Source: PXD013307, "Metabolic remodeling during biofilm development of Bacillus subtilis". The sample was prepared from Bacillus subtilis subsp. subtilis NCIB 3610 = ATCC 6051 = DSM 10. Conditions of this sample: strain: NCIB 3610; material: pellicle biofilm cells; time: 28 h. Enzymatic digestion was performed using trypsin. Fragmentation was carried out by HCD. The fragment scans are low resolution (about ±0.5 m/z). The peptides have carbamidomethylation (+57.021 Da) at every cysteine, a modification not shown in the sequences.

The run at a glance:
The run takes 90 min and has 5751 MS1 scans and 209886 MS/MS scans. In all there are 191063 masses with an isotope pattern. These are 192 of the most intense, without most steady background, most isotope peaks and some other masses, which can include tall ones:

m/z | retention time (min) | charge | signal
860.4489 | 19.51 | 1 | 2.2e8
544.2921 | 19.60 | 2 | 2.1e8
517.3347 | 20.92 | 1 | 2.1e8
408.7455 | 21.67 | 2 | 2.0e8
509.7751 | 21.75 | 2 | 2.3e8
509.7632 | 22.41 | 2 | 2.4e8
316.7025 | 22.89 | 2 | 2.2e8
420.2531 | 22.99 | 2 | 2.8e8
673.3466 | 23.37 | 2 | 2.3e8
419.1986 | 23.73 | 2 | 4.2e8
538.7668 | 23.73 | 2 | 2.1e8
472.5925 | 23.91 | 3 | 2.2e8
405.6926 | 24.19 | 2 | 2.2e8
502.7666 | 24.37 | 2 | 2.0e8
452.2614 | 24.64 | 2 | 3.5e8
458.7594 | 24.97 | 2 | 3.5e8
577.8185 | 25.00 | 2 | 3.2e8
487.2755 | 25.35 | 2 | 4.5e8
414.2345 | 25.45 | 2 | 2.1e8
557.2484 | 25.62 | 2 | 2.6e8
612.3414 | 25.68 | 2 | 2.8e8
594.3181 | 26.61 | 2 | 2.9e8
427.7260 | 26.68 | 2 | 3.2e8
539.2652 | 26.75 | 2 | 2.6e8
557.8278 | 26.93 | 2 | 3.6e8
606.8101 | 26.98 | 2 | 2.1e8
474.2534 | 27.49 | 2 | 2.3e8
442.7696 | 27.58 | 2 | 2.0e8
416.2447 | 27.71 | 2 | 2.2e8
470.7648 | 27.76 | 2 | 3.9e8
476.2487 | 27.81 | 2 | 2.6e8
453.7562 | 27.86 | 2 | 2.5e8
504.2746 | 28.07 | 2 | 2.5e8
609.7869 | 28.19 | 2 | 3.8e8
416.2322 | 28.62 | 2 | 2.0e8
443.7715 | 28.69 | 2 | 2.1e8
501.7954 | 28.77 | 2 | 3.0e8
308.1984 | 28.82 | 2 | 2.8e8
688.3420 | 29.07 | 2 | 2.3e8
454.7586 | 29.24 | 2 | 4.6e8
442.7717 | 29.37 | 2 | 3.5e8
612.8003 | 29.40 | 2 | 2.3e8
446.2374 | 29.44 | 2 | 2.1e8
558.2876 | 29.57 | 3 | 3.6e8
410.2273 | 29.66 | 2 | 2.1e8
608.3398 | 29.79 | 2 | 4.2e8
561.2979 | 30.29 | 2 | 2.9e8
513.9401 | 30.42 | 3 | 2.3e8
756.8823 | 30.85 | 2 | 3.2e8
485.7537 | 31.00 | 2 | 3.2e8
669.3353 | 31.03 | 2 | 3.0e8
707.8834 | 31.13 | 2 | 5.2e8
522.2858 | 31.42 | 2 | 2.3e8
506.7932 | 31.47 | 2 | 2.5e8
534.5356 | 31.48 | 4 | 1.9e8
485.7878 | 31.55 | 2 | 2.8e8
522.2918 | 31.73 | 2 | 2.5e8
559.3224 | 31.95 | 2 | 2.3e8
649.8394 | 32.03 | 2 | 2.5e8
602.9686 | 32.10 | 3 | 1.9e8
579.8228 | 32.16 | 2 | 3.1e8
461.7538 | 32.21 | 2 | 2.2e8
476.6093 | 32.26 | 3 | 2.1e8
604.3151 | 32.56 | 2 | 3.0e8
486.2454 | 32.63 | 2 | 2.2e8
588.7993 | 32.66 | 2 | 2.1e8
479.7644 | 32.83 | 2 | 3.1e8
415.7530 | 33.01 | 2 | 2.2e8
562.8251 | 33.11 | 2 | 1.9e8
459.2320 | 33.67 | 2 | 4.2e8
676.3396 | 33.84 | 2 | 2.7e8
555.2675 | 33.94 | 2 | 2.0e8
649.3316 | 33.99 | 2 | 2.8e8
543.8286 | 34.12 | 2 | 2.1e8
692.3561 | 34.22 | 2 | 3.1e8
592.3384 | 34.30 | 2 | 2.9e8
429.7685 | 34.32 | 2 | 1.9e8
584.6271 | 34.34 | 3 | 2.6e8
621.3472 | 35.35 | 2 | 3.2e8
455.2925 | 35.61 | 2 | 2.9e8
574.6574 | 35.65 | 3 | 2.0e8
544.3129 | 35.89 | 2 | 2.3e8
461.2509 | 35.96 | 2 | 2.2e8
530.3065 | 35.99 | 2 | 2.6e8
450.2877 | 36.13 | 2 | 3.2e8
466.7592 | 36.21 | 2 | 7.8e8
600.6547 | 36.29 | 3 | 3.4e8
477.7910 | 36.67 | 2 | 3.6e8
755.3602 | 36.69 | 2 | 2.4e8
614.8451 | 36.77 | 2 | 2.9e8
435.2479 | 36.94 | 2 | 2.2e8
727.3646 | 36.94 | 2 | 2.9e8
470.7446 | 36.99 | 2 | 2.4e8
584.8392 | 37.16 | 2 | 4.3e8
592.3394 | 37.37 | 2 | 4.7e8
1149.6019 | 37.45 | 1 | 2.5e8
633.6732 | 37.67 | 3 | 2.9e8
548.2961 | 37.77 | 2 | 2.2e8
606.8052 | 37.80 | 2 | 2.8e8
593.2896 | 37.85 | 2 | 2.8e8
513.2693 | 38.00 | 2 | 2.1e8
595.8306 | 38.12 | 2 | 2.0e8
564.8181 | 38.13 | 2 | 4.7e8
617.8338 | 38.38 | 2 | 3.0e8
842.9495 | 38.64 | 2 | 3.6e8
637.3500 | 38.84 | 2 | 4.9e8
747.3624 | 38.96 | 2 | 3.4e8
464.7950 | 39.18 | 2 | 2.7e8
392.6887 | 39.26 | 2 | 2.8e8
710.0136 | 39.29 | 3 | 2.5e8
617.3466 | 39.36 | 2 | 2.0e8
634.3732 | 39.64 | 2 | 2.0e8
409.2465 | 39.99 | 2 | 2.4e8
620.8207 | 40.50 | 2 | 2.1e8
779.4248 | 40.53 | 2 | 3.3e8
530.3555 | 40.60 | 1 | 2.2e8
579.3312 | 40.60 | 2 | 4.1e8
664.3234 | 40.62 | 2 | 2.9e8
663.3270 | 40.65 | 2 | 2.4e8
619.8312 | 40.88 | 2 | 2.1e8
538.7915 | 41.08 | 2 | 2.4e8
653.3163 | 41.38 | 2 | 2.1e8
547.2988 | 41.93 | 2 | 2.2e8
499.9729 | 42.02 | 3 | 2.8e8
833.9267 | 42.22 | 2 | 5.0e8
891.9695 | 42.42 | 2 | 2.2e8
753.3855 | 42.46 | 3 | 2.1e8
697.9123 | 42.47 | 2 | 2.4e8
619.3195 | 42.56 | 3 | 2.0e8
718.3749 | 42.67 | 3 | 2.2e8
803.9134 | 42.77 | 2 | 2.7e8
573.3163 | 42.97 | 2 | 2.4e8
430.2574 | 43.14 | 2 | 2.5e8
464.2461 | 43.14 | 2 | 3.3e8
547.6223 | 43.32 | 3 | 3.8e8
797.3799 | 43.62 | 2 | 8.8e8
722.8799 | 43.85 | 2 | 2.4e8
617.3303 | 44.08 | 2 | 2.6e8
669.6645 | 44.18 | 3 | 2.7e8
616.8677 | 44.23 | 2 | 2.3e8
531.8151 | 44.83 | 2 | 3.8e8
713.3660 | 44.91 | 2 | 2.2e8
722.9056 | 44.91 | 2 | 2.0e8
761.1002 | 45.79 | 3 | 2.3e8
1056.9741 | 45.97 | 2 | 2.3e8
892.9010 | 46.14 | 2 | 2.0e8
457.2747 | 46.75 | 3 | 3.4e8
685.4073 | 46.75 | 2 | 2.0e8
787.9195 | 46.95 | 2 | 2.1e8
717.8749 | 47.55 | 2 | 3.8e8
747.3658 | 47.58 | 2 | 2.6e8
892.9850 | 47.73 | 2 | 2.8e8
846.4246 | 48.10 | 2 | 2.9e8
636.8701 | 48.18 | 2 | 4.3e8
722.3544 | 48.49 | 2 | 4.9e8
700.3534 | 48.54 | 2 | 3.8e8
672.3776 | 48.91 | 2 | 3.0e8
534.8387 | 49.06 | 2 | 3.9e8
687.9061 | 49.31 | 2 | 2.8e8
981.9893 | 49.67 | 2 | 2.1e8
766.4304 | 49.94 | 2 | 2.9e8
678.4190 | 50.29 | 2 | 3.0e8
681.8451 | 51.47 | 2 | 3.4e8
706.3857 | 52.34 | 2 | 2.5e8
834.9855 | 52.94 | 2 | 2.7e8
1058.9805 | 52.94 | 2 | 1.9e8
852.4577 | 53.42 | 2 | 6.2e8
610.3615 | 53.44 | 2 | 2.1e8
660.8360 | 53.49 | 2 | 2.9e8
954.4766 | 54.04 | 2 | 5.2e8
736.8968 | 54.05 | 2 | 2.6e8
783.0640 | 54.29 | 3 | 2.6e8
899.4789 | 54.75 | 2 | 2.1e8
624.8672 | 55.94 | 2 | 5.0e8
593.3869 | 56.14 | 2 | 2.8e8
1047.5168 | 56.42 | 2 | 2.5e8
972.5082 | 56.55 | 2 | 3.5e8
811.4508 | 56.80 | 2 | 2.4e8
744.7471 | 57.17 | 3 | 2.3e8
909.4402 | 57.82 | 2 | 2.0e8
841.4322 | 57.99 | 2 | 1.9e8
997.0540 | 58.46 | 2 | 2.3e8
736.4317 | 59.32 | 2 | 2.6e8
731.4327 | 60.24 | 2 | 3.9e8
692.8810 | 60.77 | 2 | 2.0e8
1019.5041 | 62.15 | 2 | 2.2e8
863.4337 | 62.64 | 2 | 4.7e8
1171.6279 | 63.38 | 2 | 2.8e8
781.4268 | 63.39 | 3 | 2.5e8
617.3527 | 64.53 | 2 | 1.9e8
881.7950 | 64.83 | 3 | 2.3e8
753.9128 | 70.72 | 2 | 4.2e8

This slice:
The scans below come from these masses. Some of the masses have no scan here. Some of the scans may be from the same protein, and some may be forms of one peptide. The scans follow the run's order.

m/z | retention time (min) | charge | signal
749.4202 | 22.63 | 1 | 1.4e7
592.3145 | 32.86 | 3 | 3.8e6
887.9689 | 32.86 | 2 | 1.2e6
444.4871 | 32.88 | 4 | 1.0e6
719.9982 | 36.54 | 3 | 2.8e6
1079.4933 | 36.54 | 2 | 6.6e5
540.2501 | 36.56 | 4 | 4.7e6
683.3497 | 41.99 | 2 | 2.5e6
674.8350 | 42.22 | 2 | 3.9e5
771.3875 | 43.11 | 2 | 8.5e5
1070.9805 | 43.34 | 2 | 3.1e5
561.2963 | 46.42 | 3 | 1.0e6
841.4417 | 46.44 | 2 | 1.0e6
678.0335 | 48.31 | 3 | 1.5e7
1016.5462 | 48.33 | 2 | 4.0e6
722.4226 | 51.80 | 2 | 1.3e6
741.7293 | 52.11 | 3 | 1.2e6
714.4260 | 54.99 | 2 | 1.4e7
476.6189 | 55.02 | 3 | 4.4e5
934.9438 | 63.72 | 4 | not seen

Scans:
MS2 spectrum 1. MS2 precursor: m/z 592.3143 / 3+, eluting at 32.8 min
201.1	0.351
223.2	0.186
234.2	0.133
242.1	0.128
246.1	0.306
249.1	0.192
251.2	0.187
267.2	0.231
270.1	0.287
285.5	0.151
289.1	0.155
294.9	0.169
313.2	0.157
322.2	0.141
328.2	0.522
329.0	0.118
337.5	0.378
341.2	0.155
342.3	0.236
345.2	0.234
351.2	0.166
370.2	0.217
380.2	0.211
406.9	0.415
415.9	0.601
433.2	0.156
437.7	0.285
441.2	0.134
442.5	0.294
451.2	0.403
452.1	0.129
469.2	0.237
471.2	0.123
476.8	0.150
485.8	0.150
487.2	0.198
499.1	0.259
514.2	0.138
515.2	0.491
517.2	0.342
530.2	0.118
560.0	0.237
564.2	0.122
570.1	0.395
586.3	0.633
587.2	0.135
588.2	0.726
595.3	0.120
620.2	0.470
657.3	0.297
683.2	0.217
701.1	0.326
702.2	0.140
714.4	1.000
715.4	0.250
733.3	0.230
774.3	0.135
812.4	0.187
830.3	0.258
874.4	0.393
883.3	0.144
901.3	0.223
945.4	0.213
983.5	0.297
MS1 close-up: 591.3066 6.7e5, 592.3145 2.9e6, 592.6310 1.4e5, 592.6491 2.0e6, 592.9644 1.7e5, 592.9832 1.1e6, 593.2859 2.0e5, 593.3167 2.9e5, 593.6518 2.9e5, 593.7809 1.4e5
Top candidate: EHIHAIEACGAAGLVVK 99%
Source protein: Pyridoxal 5'-phosphate synthase subunit PdxT (pdxT, P37528)
Assignments: 246.1 (y2) | 267.2 (b2) | 345.2 (y3) | 351.2 (b6^2+) | 380.2 (b3) | 415.9 (b7^2+) | 437.7 (y9^2+) | 441.2 (y4-NH3) | 451.2 (b8^2+) | 499.1 (b4-H2O) | 515.2 (y5) | 517.2 (b4) | 570.1 (b5-H2O) | 586.3 (y6) | 587.2 (y6 isotope) | 588.2 (b5) | 595.3 (b11^2+) | 657.3 (y7) | 683.2 (b6-H2O) | 714.4 (y8) | 715.4 (y8 isotope) | 812.4 (b7-H2O) | 830.3 (b7) | 874.4 (y9) | 883.3 (b8-H2O) | 901.3 (b8) | 945.4 (y10)

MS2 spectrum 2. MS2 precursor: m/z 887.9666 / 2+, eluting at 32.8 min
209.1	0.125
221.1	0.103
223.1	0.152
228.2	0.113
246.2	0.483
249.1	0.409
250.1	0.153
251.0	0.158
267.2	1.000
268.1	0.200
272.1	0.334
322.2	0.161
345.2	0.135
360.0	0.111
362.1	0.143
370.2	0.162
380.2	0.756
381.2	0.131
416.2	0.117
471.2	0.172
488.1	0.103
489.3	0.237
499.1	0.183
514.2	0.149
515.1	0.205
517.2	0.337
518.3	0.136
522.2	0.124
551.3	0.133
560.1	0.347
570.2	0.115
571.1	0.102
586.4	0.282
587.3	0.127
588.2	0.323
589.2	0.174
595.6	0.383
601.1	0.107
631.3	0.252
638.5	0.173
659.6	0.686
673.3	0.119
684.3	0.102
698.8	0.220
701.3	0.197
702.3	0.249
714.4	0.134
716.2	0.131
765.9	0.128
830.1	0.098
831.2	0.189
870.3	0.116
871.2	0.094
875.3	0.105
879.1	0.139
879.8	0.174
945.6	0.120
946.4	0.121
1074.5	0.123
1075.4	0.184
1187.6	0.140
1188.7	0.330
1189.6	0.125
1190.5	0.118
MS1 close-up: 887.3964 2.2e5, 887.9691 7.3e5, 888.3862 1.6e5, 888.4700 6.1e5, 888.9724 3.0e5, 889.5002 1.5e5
Same neutral mass as scan 1, at another charge and at about the same time. Shared peaks include scan 1's b5, b11^2+, y2, y3, y5, y6, y8 and y10.
Top candidate: EHIHAIEACGAAGLVVK 99%
Source protein: Pyridoxal 5'-phosphate synthase subunit PdxT (pdxT, P37528)
Assignments: 228.2 (y2-H2O) | 246.2 (y2) | 249.1 (b2-H2O) | 267.2 (b2) | 345.2 (y3) | 362.1 (b3-H2O) | 380.2 (b3) | 381.2 (b3 isotope) | 489.3 (a4) | 499.1 (b4-H2O) | 515.1 (y5) | 517.2 (b4) | 518.3 (b4 isotope) | 560.1 (b10^2+ or a5) | 570.2 (b5-H2O) | 586.4 (y6) | 587.3 (y6 isotope) | 588.2 (b5) | 595.6 (b11^2+) | 659.6 (b13^2+) | 673.3 (a6) | 701.3 (b6) | 714.4 (y8) | 879.1 (precursor-H2O^2+) | 945.6 (y10) | 1074.5 (y11) | 1187.6 (y12)

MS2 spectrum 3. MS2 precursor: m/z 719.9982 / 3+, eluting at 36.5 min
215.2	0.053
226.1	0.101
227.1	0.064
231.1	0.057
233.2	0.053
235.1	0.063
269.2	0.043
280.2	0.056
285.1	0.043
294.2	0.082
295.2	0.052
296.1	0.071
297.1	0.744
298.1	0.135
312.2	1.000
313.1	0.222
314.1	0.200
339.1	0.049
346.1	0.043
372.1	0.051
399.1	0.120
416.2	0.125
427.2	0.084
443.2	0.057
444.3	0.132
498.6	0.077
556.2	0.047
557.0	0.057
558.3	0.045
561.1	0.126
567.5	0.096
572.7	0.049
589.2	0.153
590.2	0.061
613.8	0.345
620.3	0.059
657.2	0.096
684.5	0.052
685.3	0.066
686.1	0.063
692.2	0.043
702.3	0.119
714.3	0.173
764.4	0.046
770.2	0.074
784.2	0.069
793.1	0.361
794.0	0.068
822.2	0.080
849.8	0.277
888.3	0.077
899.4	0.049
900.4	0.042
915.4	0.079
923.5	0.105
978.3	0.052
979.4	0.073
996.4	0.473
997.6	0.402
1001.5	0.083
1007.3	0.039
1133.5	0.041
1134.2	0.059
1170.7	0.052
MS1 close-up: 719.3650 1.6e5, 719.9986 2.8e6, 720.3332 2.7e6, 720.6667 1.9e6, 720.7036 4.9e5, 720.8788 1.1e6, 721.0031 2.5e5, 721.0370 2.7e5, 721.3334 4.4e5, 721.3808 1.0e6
Top candidate: QGQFLGCSFHPELTEDHR 99%
Source protein: Pyridoxal 5'-phosphate synthase subunit PdxT (pdxT, P37528)
Assignments: 294.2 (y2-H2O) | 296.1 (b3-H2O) | 297.1 (b3-NH3) | 312.2 (y2) | 427.2 (y3) | 443.2 (b4-H2O) | 567.5 (y9^2+) | 657.2 (y5) | 684.5 (y11^2+) | 714.3 (precursor-H2O^3+) | 764.4 (y12^2+) | 793.1 (y13^2+) | 849.8 (y14^2+) | 899.4 (y7) | 979.4 (y8-NH3) | 996.4 (y8) | 1133.5 (y9)

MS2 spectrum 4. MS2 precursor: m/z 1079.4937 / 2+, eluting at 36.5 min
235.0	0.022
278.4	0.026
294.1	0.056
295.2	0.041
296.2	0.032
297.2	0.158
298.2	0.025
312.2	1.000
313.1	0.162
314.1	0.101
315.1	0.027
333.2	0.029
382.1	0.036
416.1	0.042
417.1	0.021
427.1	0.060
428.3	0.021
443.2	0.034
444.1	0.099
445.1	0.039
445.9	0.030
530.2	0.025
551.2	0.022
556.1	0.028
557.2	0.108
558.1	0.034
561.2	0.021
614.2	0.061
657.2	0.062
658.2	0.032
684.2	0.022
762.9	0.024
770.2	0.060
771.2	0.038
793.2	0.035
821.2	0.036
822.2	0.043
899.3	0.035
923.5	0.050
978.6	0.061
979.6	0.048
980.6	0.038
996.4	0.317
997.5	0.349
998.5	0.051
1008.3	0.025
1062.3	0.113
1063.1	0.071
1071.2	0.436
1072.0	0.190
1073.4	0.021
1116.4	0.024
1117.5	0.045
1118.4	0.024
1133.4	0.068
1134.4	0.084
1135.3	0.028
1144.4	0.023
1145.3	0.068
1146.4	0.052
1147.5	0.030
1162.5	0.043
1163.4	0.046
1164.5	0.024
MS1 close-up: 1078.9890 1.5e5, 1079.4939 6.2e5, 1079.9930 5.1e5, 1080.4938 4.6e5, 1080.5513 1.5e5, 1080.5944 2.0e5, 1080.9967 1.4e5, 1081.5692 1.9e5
The same neutral mass as scan 3, at another charge and at about the same time. The peaks in common include scan 3's y2, y3, y5, y7, y8 and y9.
Top candidate: QGQFLGCSFHPELTEDHR 99%
Source protein: Pyridoxal 5'-phosphate synthase subunit PdxT (pdxT, P37528)
Assignments: 294.1 (y2-H2O) | 297.2 (b3-NH3) | 312.2 (y2) | 314.1 (b3) | 427.1 (y3) | 428.3 (y3 isotope) | 443.2 (b4-H2O) | 444.1 (b4-NH3) | 445.1 (b4-NH3 isotope) | 557.2 (b5-NH3) | 558.1 (b5-NH3 isotope) | 614.2 (b6-NH3) | 657.2 (y5) | 658.2 (y5 isotope) | 770.2 (y6) | 771.2 (y6 isotope) | 899.3 (y7) | 996.4 (y8) | 1008.3 (b9-NH3) | 1133.4 (y9) | 1134.4 (a10) | 1144.4 (b10-H2O) | 1145.3 (b10-NH3) | 1146.4 (b10-NH3 isotope) | 1162.5 (b10)

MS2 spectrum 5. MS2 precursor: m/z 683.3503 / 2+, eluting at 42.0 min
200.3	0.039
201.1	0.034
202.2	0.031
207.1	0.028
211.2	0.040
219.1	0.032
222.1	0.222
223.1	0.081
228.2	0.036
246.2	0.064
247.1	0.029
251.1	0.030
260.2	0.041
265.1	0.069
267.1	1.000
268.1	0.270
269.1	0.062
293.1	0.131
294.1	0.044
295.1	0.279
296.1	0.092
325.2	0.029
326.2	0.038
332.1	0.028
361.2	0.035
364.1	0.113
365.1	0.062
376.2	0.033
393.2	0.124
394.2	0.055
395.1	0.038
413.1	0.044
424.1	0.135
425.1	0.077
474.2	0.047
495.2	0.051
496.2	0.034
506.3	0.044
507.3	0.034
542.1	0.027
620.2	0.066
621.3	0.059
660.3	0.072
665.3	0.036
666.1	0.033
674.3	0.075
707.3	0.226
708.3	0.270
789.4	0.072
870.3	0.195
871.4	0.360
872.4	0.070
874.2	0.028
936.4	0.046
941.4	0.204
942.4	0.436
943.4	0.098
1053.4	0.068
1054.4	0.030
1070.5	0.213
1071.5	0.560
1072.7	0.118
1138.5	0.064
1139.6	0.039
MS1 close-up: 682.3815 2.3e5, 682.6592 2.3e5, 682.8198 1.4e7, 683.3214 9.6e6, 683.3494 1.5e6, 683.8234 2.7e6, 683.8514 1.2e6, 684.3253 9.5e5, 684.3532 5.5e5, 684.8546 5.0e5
Top candidate: QVDSFEADLTIK 90%
Source protein: Pyridoxal 5'-phosphate synthase subunit PdxT (pdxT, P37528)
Assignments: 211.2 (b2-NH3) | 228.2 (b2) | 260.2 (y2) | 325.2 (b3-H2O) | 326.2 (b3-NH3) | 361.2 (y3) | 413.1 (b4-NH3) | 474.2 (y4) | 660.3 (y6) | 789.4 (y7) | 936.4 (y8) | 1138.5 (y10) | 1139.6 (y10 isotope)

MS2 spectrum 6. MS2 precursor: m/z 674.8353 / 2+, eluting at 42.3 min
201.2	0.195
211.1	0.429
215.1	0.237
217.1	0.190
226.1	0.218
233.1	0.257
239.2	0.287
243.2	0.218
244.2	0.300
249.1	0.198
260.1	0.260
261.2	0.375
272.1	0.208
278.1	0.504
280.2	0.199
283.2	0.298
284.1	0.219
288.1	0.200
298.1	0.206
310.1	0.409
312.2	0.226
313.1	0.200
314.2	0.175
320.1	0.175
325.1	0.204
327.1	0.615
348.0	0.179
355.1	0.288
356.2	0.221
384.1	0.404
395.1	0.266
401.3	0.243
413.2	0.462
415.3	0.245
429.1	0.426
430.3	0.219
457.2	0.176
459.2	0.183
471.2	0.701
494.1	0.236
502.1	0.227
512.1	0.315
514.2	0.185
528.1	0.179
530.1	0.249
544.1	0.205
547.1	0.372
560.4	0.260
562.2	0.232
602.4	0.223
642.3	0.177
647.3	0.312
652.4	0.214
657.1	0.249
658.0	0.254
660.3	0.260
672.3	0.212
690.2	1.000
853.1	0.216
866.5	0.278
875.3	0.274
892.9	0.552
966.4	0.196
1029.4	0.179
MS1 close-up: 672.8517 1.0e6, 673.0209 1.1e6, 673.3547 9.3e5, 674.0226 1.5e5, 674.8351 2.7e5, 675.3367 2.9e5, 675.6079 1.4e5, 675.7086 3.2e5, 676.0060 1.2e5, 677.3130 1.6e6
Against scan 5, the neutral mass is about 17.03 Da lighter. The peaks in common include that scan's y2 and y6. Moved by the same mass: scan 5's b2 to 211.1.
Top candidate: (-17.03)-QVDSFEADLTIK 90%
Source protein: Pyridoxal 5'-phosphate synthase subunit PdxT (pdxT, P37528)
Assignments: 211.1 (b2) | 243.2 (y2-NH3) | 260.1 (y2) | 298.1 (a3) | 395.1 (b4-H2O) | 413.2 (b4) | 512.1 (y9^2+) | 560.4 (b5) | 660.3 (y6) | 672.3 (b6-NH3) | 875.3 (b8)

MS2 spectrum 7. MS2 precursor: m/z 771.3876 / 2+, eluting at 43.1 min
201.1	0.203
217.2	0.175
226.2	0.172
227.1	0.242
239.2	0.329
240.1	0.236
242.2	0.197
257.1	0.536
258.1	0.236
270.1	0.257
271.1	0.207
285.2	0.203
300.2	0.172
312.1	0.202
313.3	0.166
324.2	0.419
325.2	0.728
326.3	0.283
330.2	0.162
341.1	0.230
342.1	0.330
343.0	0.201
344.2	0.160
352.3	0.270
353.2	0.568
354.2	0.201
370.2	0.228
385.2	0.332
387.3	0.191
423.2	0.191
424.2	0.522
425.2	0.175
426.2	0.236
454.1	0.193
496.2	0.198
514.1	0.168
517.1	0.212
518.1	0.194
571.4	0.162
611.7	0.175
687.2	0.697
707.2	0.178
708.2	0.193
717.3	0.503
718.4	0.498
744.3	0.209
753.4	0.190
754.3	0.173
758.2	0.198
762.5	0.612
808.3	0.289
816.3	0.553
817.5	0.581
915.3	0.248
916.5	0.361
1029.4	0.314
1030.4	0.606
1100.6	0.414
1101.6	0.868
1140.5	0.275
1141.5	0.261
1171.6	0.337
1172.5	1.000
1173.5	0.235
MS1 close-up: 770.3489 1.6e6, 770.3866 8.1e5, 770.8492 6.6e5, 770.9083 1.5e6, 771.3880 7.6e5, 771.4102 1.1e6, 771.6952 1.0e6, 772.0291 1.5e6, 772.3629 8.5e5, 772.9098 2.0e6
Top candidate: LIDTYQFM(+15.99)EPLR 90%
Source protein: Pyridoxal 5'-phosphate synthase subunit PdxT (pdxT, P37528)
Assignments: 227.1 (b2) | 270.1 (y2-H2O) | 324.2 (b3-H2O) | 342.1 (b3) | 385.2 (y3) | 496.2 (y4-H2O) | 514.1 (y4) | 762.5 (precursor-H2O^2+) | 808.3 (y6) | 1140.5 (b9-NH3)

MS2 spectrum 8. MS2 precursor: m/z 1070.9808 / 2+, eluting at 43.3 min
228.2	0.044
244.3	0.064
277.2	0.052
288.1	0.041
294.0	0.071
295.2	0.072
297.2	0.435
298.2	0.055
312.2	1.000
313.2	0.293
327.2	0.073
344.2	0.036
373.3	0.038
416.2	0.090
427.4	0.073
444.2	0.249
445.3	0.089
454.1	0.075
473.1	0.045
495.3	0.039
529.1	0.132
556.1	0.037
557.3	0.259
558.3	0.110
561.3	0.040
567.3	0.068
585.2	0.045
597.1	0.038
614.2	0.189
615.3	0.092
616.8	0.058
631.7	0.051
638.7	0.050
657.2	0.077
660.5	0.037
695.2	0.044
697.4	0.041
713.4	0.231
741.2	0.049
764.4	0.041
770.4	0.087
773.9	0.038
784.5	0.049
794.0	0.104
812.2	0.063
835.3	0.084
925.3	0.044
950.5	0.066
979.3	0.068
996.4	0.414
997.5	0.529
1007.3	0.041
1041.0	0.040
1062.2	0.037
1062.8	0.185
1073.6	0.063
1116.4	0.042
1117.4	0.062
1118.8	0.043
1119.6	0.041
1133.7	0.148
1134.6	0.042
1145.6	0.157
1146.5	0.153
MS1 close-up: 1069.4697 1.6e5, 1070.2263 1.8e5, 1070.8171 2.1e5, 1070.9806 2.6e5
Against scan 3, the neutral mass is about 17.03 Da lighter. The peaks in common include that scan's y2, y5, y8, y9, y9^2+ and y12^2+.
Top candidate: (-17.03)-QGQFLGCSFHPELTEDHR 99%
Source protein: Pyridoxal 5'-phosphate synthase subunit PdxT (pdxT, P37528)
Assignments: 295.2 (y2-NH3) | 297.2 (b3) | 312.2 (y2) | 416.2 (a4) | 444.2 (b4) | 445.3 (b4 isotope) | 529.1 (a5) | 556.1 (y4) | 557.3 (b5) | 558.3 (b5 isotope) | 567.3 (y9^2+) | 614.2 (b6) | 615.3 (b6 isotope) | 657.2 (y5) | 764.4 (y12^2+) | 770.4 (y6) | 996.4 (y8) | 1062.8 (precursor-NH3^2+) | 1133.7 (y9) | 1134.6 (y9 isotope) | 1145.6 (b10)

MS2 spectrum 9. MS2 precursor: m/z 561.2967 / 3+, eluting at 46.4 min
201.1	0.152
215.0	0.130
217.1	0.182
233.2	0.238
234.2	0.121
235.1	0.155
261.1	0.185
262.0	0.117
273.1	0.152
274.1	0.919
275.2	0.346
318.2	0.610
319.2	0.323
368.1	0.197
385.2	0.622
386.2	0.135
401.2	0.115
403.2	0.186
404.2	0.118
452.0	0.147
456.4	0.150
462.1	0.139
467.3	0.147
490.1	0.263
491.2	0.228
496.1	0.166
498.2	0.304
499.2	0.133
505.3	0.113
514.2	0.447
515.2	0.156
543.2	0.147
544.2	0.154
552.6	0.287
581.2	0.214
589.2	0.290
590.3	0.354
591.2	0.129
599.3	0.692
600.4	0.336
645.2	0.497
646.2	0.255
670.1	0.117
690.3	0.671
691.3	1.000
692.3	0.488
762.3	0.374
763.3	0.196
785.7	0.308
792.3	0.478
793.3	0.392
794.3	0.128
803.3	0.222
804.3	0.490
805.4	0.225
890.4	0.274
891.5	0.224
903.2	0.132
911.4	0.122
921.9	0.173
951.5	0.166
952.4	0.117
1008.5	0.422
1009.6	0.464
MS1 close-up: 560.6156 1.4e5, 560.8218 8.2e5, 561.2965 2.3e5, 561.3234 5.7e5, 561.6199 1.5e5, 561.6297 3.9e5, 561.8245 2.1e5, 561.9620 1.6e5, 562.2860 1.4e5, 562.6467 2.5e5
Top candidate: RLIDTYQFMEPLR 99%
Source protein: Pyridoxal 5'-phosphate synthase subunit PdxT (pdxT, P37528)
Assignments: 368.1 (y3-NH3) | 385.2 (y3) | 386.2 (y3 isotope) | 498.2 (b4) | 499.2 (b4 isotope) | 514.2 (y4) | 515.2 (y4 isotope) | 581.2 (b5-H2O) | 599.3 (b5) | 600.4 (b5 isotope) | 645.2 (y5) | 646.2 (y5 isotope) | 762.3 (b6) | 792.3 (y6) | 890.4 (b7)

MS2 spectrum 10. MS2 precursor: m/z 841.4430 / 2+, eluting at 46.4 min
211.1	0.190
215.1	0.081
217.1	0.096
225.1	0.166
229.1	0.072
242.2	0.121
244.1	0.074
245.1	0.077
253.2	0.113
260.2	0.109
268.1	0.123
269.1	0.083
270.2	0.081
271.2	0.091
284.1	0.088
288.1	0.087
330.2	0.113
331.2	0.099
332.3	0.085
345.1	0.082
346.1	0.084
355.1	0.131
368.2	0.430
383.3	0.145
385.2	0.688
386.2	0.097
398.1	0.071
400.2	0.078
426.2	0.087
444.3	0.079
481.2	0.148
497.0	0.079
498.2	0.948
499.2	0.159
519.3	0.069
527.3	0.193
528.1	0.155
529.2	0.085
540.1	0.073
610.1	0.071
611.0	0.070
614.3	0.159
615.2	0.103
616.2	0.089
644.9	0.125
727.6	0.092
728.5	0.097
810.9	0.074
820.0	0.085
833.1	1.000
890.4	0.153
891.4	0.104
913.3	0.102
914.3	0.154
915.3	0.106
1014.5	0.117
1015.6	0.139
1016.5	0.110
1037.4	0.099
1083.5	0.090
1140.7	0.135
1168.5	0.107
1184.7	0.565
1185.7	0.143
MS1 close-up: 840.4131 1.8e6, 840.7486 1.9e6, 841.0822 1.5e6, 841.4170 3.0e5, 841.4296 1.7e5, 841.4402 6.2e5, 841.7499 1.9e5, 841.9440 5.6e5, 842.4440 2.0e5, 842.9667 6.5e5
The same neutral mass as scan 9, at another charge and at about the same time. Recurring here: that scan's b4, b7 and y3.
Top candidate: RLIDTYQFMEPLR 99%
Source protein: Pyridoxal 5'-phosphate synthase subunit PdxT (pdxT, P37528)
Assignments: 242.2 (a2) | 253.2 (b2-NH3) | 271.2 (y2-NH3) | 288.1 (y2) | 355.1 (a3) | 368.2 (y3-NH3) | 383.3 (b3) | 385.2 (y3) | 386.2 (y3 isotope) | 481.2 (b4-NH3) | 498.2 (b4) | 499.2 (b4 isotope) | 519.3 (b8^2+) | 890.4 (b7) | 891.4 (b7 isotope) | 1037.4 (b8) | 1083.5 (y8) | 1168.5 (b9) | 1184.7 (y9) | 1185.7 (y9 isotope)

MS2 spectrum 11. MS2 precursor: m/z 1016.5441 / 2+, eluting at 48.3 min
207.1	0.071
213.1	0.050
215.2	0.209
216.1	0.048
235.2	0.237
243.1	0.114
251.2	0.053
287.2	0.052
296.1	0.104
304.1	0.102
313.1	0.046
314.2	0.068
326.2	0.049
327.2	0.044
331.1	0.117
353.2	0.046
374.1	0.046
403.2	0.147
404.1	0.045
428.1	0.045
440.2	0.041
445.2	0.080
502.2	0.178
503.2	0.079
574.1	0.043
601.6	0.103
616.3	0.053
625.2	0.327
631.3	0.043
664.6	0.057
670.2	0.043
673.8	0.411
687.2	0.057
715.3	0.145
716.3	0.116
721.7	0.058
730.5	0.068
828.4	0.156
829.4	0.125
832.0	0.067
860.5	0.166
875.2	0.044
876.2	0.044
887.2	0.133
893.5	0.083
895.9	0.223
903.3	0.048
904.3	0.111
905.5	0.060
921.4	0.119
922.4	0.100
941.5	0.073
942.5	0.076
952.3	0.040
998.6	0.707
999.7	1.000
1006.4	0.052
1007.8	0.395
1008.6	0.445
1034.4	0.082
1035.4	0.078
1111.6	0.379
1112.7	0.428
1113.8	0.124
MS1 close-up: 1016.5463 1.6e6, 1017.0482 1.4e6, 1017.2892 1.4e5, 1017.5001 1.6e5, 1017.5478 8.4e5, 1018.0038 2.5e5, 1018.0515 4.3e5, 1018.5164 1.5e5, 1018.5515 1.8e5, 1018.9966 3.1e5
Top candidate: EIAGSDNPHLGLLNVVVER 99%
Source protein: Pyridoxal 5'-phosphate synthase subunit PdxT (pdxT, P37528)
Assignments: 215.2 (a2) | 243.1 (b2) | 287.2 (y2-NH3) | 296.1 (b3-H2O) | 304.1 (y2) | 314.2 (b3) | 353.2 (b4-H2O) | 403.2 (y3) | 404.1 (y3 isotope) | 440.2 (b5-H2O) | 502.2 (y4) | 503.2 (y4 isotope) | 625.2 (y11^2+) | 670.2 (b7-NH3) | 673.8 (y12^2+) | 687.2 (b7) | 715.3 (y6) | 730.5 (y13^2+) | 828.4 (y7) | 895.9 (y17^2+) | 903.3 (b9-H2O) | 904.3 (b9-NH3) | 921.4 (b9) | 941.5 (y8) | 998.6 (y9) | 1007.8 (precursor-H2O^2+) | 1034.4 (b10) | 1111.6 (y10)

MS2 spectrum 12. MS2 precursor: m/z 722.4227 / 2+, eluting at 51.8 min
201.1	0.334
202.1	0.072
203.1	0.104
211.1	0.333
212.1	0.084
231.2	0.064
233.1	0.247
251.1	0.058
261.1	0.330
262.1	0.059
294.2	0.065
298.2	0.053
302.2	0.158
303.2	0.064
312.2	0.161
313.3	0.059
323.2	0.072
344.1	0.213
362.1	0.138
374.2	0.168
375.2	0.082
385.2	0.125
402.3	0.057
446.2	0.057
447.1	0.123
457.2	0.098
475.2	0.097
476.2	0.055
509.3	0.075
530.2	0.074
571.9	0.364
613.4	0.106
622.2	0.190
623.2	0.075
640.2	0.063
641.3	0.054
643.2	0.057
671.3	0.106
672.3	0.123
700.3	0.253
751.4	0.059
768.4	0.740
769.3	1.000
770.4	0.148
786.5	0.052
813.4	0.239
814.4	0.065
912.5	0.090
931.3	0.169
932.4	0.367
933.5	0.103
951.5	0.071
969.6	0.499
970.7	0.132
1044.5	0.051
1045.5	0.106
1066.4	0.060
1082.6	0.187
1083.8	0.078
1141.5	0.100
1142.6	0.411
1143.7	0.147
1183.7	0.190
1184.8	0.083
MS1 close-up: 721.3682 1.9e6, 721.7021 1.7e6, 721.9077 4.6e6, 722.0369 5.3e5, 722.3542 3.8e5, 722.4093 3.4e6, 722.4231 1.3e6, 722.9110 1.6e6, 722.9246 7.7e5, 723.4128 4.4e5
Top candidate: M(+15.99)LTIGVLGLQGAVR 99%
Source protein: Pyridoxal 5'-phosphate synthase subunit PdxT (pdxT, P37528)
Assignments: 233.1 (a2) | 261.1 (b2) | 344.1 (b3-H2O) | 362.1 (b3) | 385.2 (y4-NH3) | 402.3 (y4) | 457.2 (b4-H2O) | 475.2 (b4) | 530.2 (y5) | 613.4 (b6-H2O) | 643.2 (y6) | 700.3 (y7) | 813.4 (y8) | 814.4 (y8 isotope) | 912.5 (y9) | 951.5 (y10-H2O) | 969.6 (y10) | 970.7 (y10 isotope) | 1082.6 (y11) | 1083.8 (y11 isotope) | 1183.7 (y12) | 1184.8 (y12 isotope)

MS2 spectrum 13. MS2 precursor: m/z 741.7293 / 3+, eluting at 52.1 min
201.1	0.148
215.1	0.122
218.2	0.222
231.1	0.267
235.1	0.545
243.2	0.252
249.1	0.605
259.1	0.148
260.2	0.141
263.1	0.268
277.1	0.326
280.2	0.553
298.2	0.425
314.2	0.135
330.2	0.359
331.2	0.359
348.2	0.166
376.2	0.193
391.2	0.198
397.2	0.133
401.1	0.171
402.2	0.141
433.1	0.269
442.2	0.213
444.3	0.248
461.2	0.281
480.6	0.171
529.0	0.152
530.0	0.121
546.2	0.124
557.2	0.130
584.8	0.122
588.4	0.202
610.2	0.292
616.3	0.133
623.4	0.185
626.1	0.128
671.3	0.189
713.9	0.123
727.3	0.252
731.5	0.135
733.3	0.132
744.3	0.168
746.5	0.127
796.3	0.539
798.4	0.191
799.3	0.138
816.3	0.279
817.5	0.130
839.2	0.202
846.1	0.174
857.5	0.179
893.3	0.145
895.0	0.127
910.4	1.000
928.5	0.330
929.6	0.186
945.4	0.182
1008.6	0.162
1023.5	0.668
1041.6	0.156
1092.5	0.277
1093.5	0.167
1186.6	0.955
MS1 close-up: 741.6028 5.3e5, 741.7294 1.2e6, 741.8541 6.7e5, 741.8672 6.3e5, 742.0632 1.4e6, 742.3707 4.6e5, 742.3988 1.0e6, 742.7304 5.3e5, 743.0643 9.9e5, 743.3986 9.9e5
Top candidate: EFAAQGKPMFGTCAGLIILAK 99%
Source protein: Pyridoxal 5'-phosphate synthase subunit PdxT (pdxT, P37528)
Assignments: 201.1 (y2-NH3) | 218.2 (y2) | 249.1 (a2) | 259.1 (b2-H2O) | 277.1 (b2) | 314.2 (y3-NH3) | 330.2 (b3-H2O) | 331.2 (y3) | 348.2 (b3) | 391.2 (a4) | 401.1 (b4-H2O) | 444.3 (y4) | 727.3 (y7) | 746.5 (y14^2+) | 798.4 (y8) | 839.2 (y16^2+) | 1041.6 (y10-H2O)

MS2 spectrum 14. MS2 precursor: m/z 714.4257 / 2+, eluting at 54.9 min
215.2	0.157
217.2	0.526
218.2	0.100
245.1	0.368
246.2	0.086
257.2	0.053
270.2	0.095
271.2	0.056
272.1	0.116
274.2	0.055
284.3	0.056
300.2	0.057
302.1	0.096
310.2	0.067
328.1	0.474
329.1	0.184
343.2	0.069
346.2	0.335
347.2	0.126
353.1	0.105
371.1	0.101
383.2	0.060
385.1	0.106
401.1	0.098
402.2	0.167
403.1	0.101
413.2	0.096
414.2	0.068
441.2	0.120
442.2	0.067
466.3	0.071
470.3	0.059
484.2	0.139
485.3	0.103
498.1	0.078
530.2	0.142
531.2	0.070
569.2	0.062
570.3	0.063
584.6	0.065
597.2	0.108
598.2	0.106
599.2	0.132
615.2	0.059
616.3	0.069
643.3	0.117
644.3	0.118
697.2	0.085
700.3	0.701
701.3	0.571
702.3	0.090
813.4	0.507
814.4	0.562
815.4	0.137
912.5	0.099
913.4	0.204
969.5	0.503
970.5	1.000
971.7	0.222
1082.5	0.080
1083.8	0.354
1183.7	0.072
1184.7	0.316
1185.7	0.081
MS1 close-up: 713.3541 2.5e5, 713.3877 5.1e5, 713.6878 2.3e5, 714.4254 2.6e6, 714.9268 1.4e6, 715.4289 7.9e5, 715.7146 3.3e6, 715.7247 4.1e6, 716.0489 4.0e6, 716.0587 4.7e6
Against scan 12, the neutral mass is about 15.99 Da lighter. The peaks in common include that scan's y5, y6, y7, y8, y9, y10, y11 and y12. Shifted by that mass: scan 12's b2 to 245.1, b3 to 346.2.
Top candidate: MLTIGVLGLQGAVR 99%
Source protein: Pyridoxal 5'-phosphate synthase subunit PdxT (pdxT, P37528)
Assignments: 217.2 (a2) | 245.1 (b2) | 257.2 (y2-NH3) | 274.2 (y2) | 328.1 (b3-H2O) | 346.2 (b3) | 385.1 (y4-NH3) | 402.2 (y4) | 441.2 (b4-H2O) | 498.1 (b5-H2O) | 530.2 (y5) | 597.2 (b6-H2O) | 615.2 (b6) | 643.3 (y6) | 700.3 (y7) | 813.4 (y8) | 912.5 (y9) | 969.5 (y10) | 1082.5 (y11) | 1183.7 (y12)

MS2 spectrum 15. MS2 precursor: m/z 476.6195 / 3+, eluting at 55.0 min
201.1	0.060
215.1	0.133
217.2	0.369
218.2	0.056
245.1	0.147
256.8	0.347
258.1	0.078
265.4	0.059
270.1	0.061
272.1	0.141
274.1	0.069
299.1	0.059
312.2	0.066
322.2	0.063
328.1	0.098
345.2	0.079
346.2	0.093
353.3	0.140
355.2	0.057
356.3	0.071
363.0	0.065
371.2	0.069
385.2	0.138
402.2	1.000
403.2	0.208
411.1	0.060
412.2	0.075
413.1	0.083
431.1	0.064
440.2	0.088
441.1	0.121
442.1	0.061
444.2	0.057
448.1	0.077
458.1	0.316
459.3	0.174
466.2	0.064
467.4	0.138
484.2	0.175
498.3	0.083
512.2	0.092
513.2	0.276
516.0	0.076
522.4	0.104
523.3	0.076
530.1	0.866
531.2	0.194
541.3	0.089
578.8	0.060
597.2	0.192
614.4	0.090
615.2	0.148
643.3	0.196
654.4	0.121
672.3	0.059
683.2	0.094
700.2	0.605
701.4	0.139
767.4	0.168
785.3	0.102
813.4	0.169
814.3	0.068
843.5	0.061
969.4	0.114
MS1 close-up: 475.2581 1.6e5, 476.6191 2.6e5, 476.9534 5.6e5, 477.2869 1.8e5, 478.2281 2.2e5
The same neutral mass as scan 14, at another charge and at about the same time. Recurring here: scan 14's b6, y2, y4, y5, y6, y7, y8 and y10.
Top candidate: MLTIGVLGLQGAVR 99%
Source protein: Pyridoxal 5'-phosphate synthase subunit PdxT (pdxT, P37528)
Assignments: 217.2 (a2) | 245.1 (b2) | 274.1 (y2) | 322.2 (y6^2+) | 328.1 (b3-H2O or y3-NH3) | 345.2 (y3) | 346.2 (b3) | 385.2 (y4-NH3) | 402.2 (y4) | 403.2 (y4 isotope) | 498.3 (b5-H2O) | 512.2 (y5-H2O) | 513.2 (y5-NH3) | 516.0 (b5) | 530.1 (y5) | 531.2 (y5 isotope) | 597.2 (b6-H2O) | 615.2 (b6) | 643.3 (y6) | 700.2 (y7) | 701.4 (y7 isotope) | 767.4 (b8-H2O) | 785.3 (b8) | 813.4 (y8) | 814.3 (y8 isotope) | 969.4 (y10)

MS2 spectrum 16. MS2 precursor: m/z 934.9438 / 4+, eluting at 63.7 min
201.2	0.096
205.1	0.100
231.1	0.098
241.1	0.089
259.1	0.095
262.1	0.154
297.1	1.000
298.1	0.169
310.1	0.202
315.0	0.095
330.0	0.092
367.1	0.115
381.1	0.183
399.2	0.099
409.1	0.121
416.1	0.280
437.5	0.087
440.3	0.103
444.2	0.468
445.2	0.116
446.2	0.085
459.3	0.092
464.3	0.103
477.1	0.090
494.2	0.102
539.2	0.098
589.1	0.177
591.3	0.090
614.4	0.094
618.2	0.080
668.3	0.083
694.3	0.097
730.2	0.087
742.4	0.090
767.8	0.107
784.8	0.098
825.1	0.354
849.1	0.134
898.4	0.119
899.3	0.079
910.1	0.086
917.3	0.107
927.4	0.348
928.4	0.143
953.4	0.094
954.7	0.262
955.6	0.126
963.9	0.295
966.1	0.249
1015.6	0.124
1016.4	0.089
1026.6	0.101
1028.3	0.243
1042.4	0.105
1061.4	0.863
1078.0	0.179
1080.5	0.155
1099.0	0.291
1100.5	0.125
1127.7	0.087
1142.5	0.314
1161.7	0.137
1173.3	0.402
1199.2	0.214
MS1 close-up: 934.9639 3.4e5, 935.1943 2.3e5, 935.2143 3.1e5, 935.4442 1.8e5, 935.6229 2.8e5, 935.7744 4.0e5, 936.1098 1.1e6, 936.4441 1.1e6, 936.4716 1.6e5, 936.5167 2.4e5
Relative to scan 8, this peptide measures about 1595.80 Da heavier. Shared peaks include scan 8's b3, b4 and b6.
Top candidate: (-17.03)-QGQFLGCSFHPELTEDHRVTQLFVEMVEEYK 90%
Source protein: Pyridoxal 5'-phosphate synthase subunit PdxT (pdxT, P37528)
Assignments: 297.1 (b3) | 310.1 (y2) | 416.1 (a4) | 444.2 (b4) | 445.2 (b4 isotope) | 464.3 (y7^2+) | 539.2 (b5-H2O) | 614.4 (b6) | 927.4 (y7) | 928.4 (y7 isotope) | 954.7 (y15^2+) | 1026.6 (y8)

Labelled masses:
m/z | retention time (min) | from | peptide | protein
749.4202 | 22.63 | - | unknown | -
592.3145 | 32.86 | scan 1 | EHIHAIEACGAAGLVVK | pdxT
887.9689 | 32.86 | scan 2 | EHIHAIEACGAAGLVVK | pdxT
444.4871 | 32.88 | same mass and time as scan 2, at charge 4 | EHIHAIEACGAAGLVVK | pdxT
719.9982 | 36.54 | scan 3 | QGQFLGCSFHPELTEDHR | pdxT
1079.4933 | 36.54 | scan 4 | QGQFLGCSFHPELTEDHR | pdxT
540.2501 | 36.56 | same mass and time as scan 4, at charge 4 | QGQFLGCSFHPELTEDHR | pdxT
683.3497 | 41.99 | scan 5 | QVDSFEADLTIK | pdxT
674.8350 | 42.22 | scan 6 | (-17.03)-QVDSFEADLTIK | pdxT
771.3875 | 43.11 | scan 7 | LIDTYQFM(+15.99)EPLR | pdxT
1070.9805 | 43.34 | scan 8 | (-17.03)-QGQFLGCSFHPELTEDHR | pdxT
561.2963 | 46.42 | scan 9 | RLIDTYQFMEPLR | pdxT
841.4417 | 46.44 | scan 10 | RLIDTYQFMEPLR | pdxT
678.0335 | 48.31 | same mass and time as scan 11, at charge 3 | EIAGSDNPHLGLLNVVVER | pdxT
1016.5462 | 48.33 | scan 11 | EIAGSDNPHLGLLNVVVER | pdxT
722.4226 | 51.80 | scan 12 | M(+15.99)LTIGVLGLQGAVR | pdxT
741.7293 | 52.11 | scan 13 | EFAAQGKPMFGTCAGLIILAK | pdxT
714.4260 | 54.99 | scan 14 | MLTIGVLGLQGAVR | pdxT
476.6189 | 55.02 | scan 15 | MLTIGVLGLQGAVR | pdxT
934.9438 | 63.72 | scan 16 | (-17.03)-QGQFLGCSFHPELTEDHRVTQLFVEMVEEYK | pdxT

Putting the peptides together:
- Scans 1, 2, 3, 4, 5, 6, 7, 8, 9, 10, 11, 12, 13, 14, 15 and 16: 9 peptides of Pyridoxal 5'-phosphate synthase subunit PdxT (pdxT, P37528). These scans cover residues 1-31, 54-106, 112-123 and 161-191 of its 196 residues.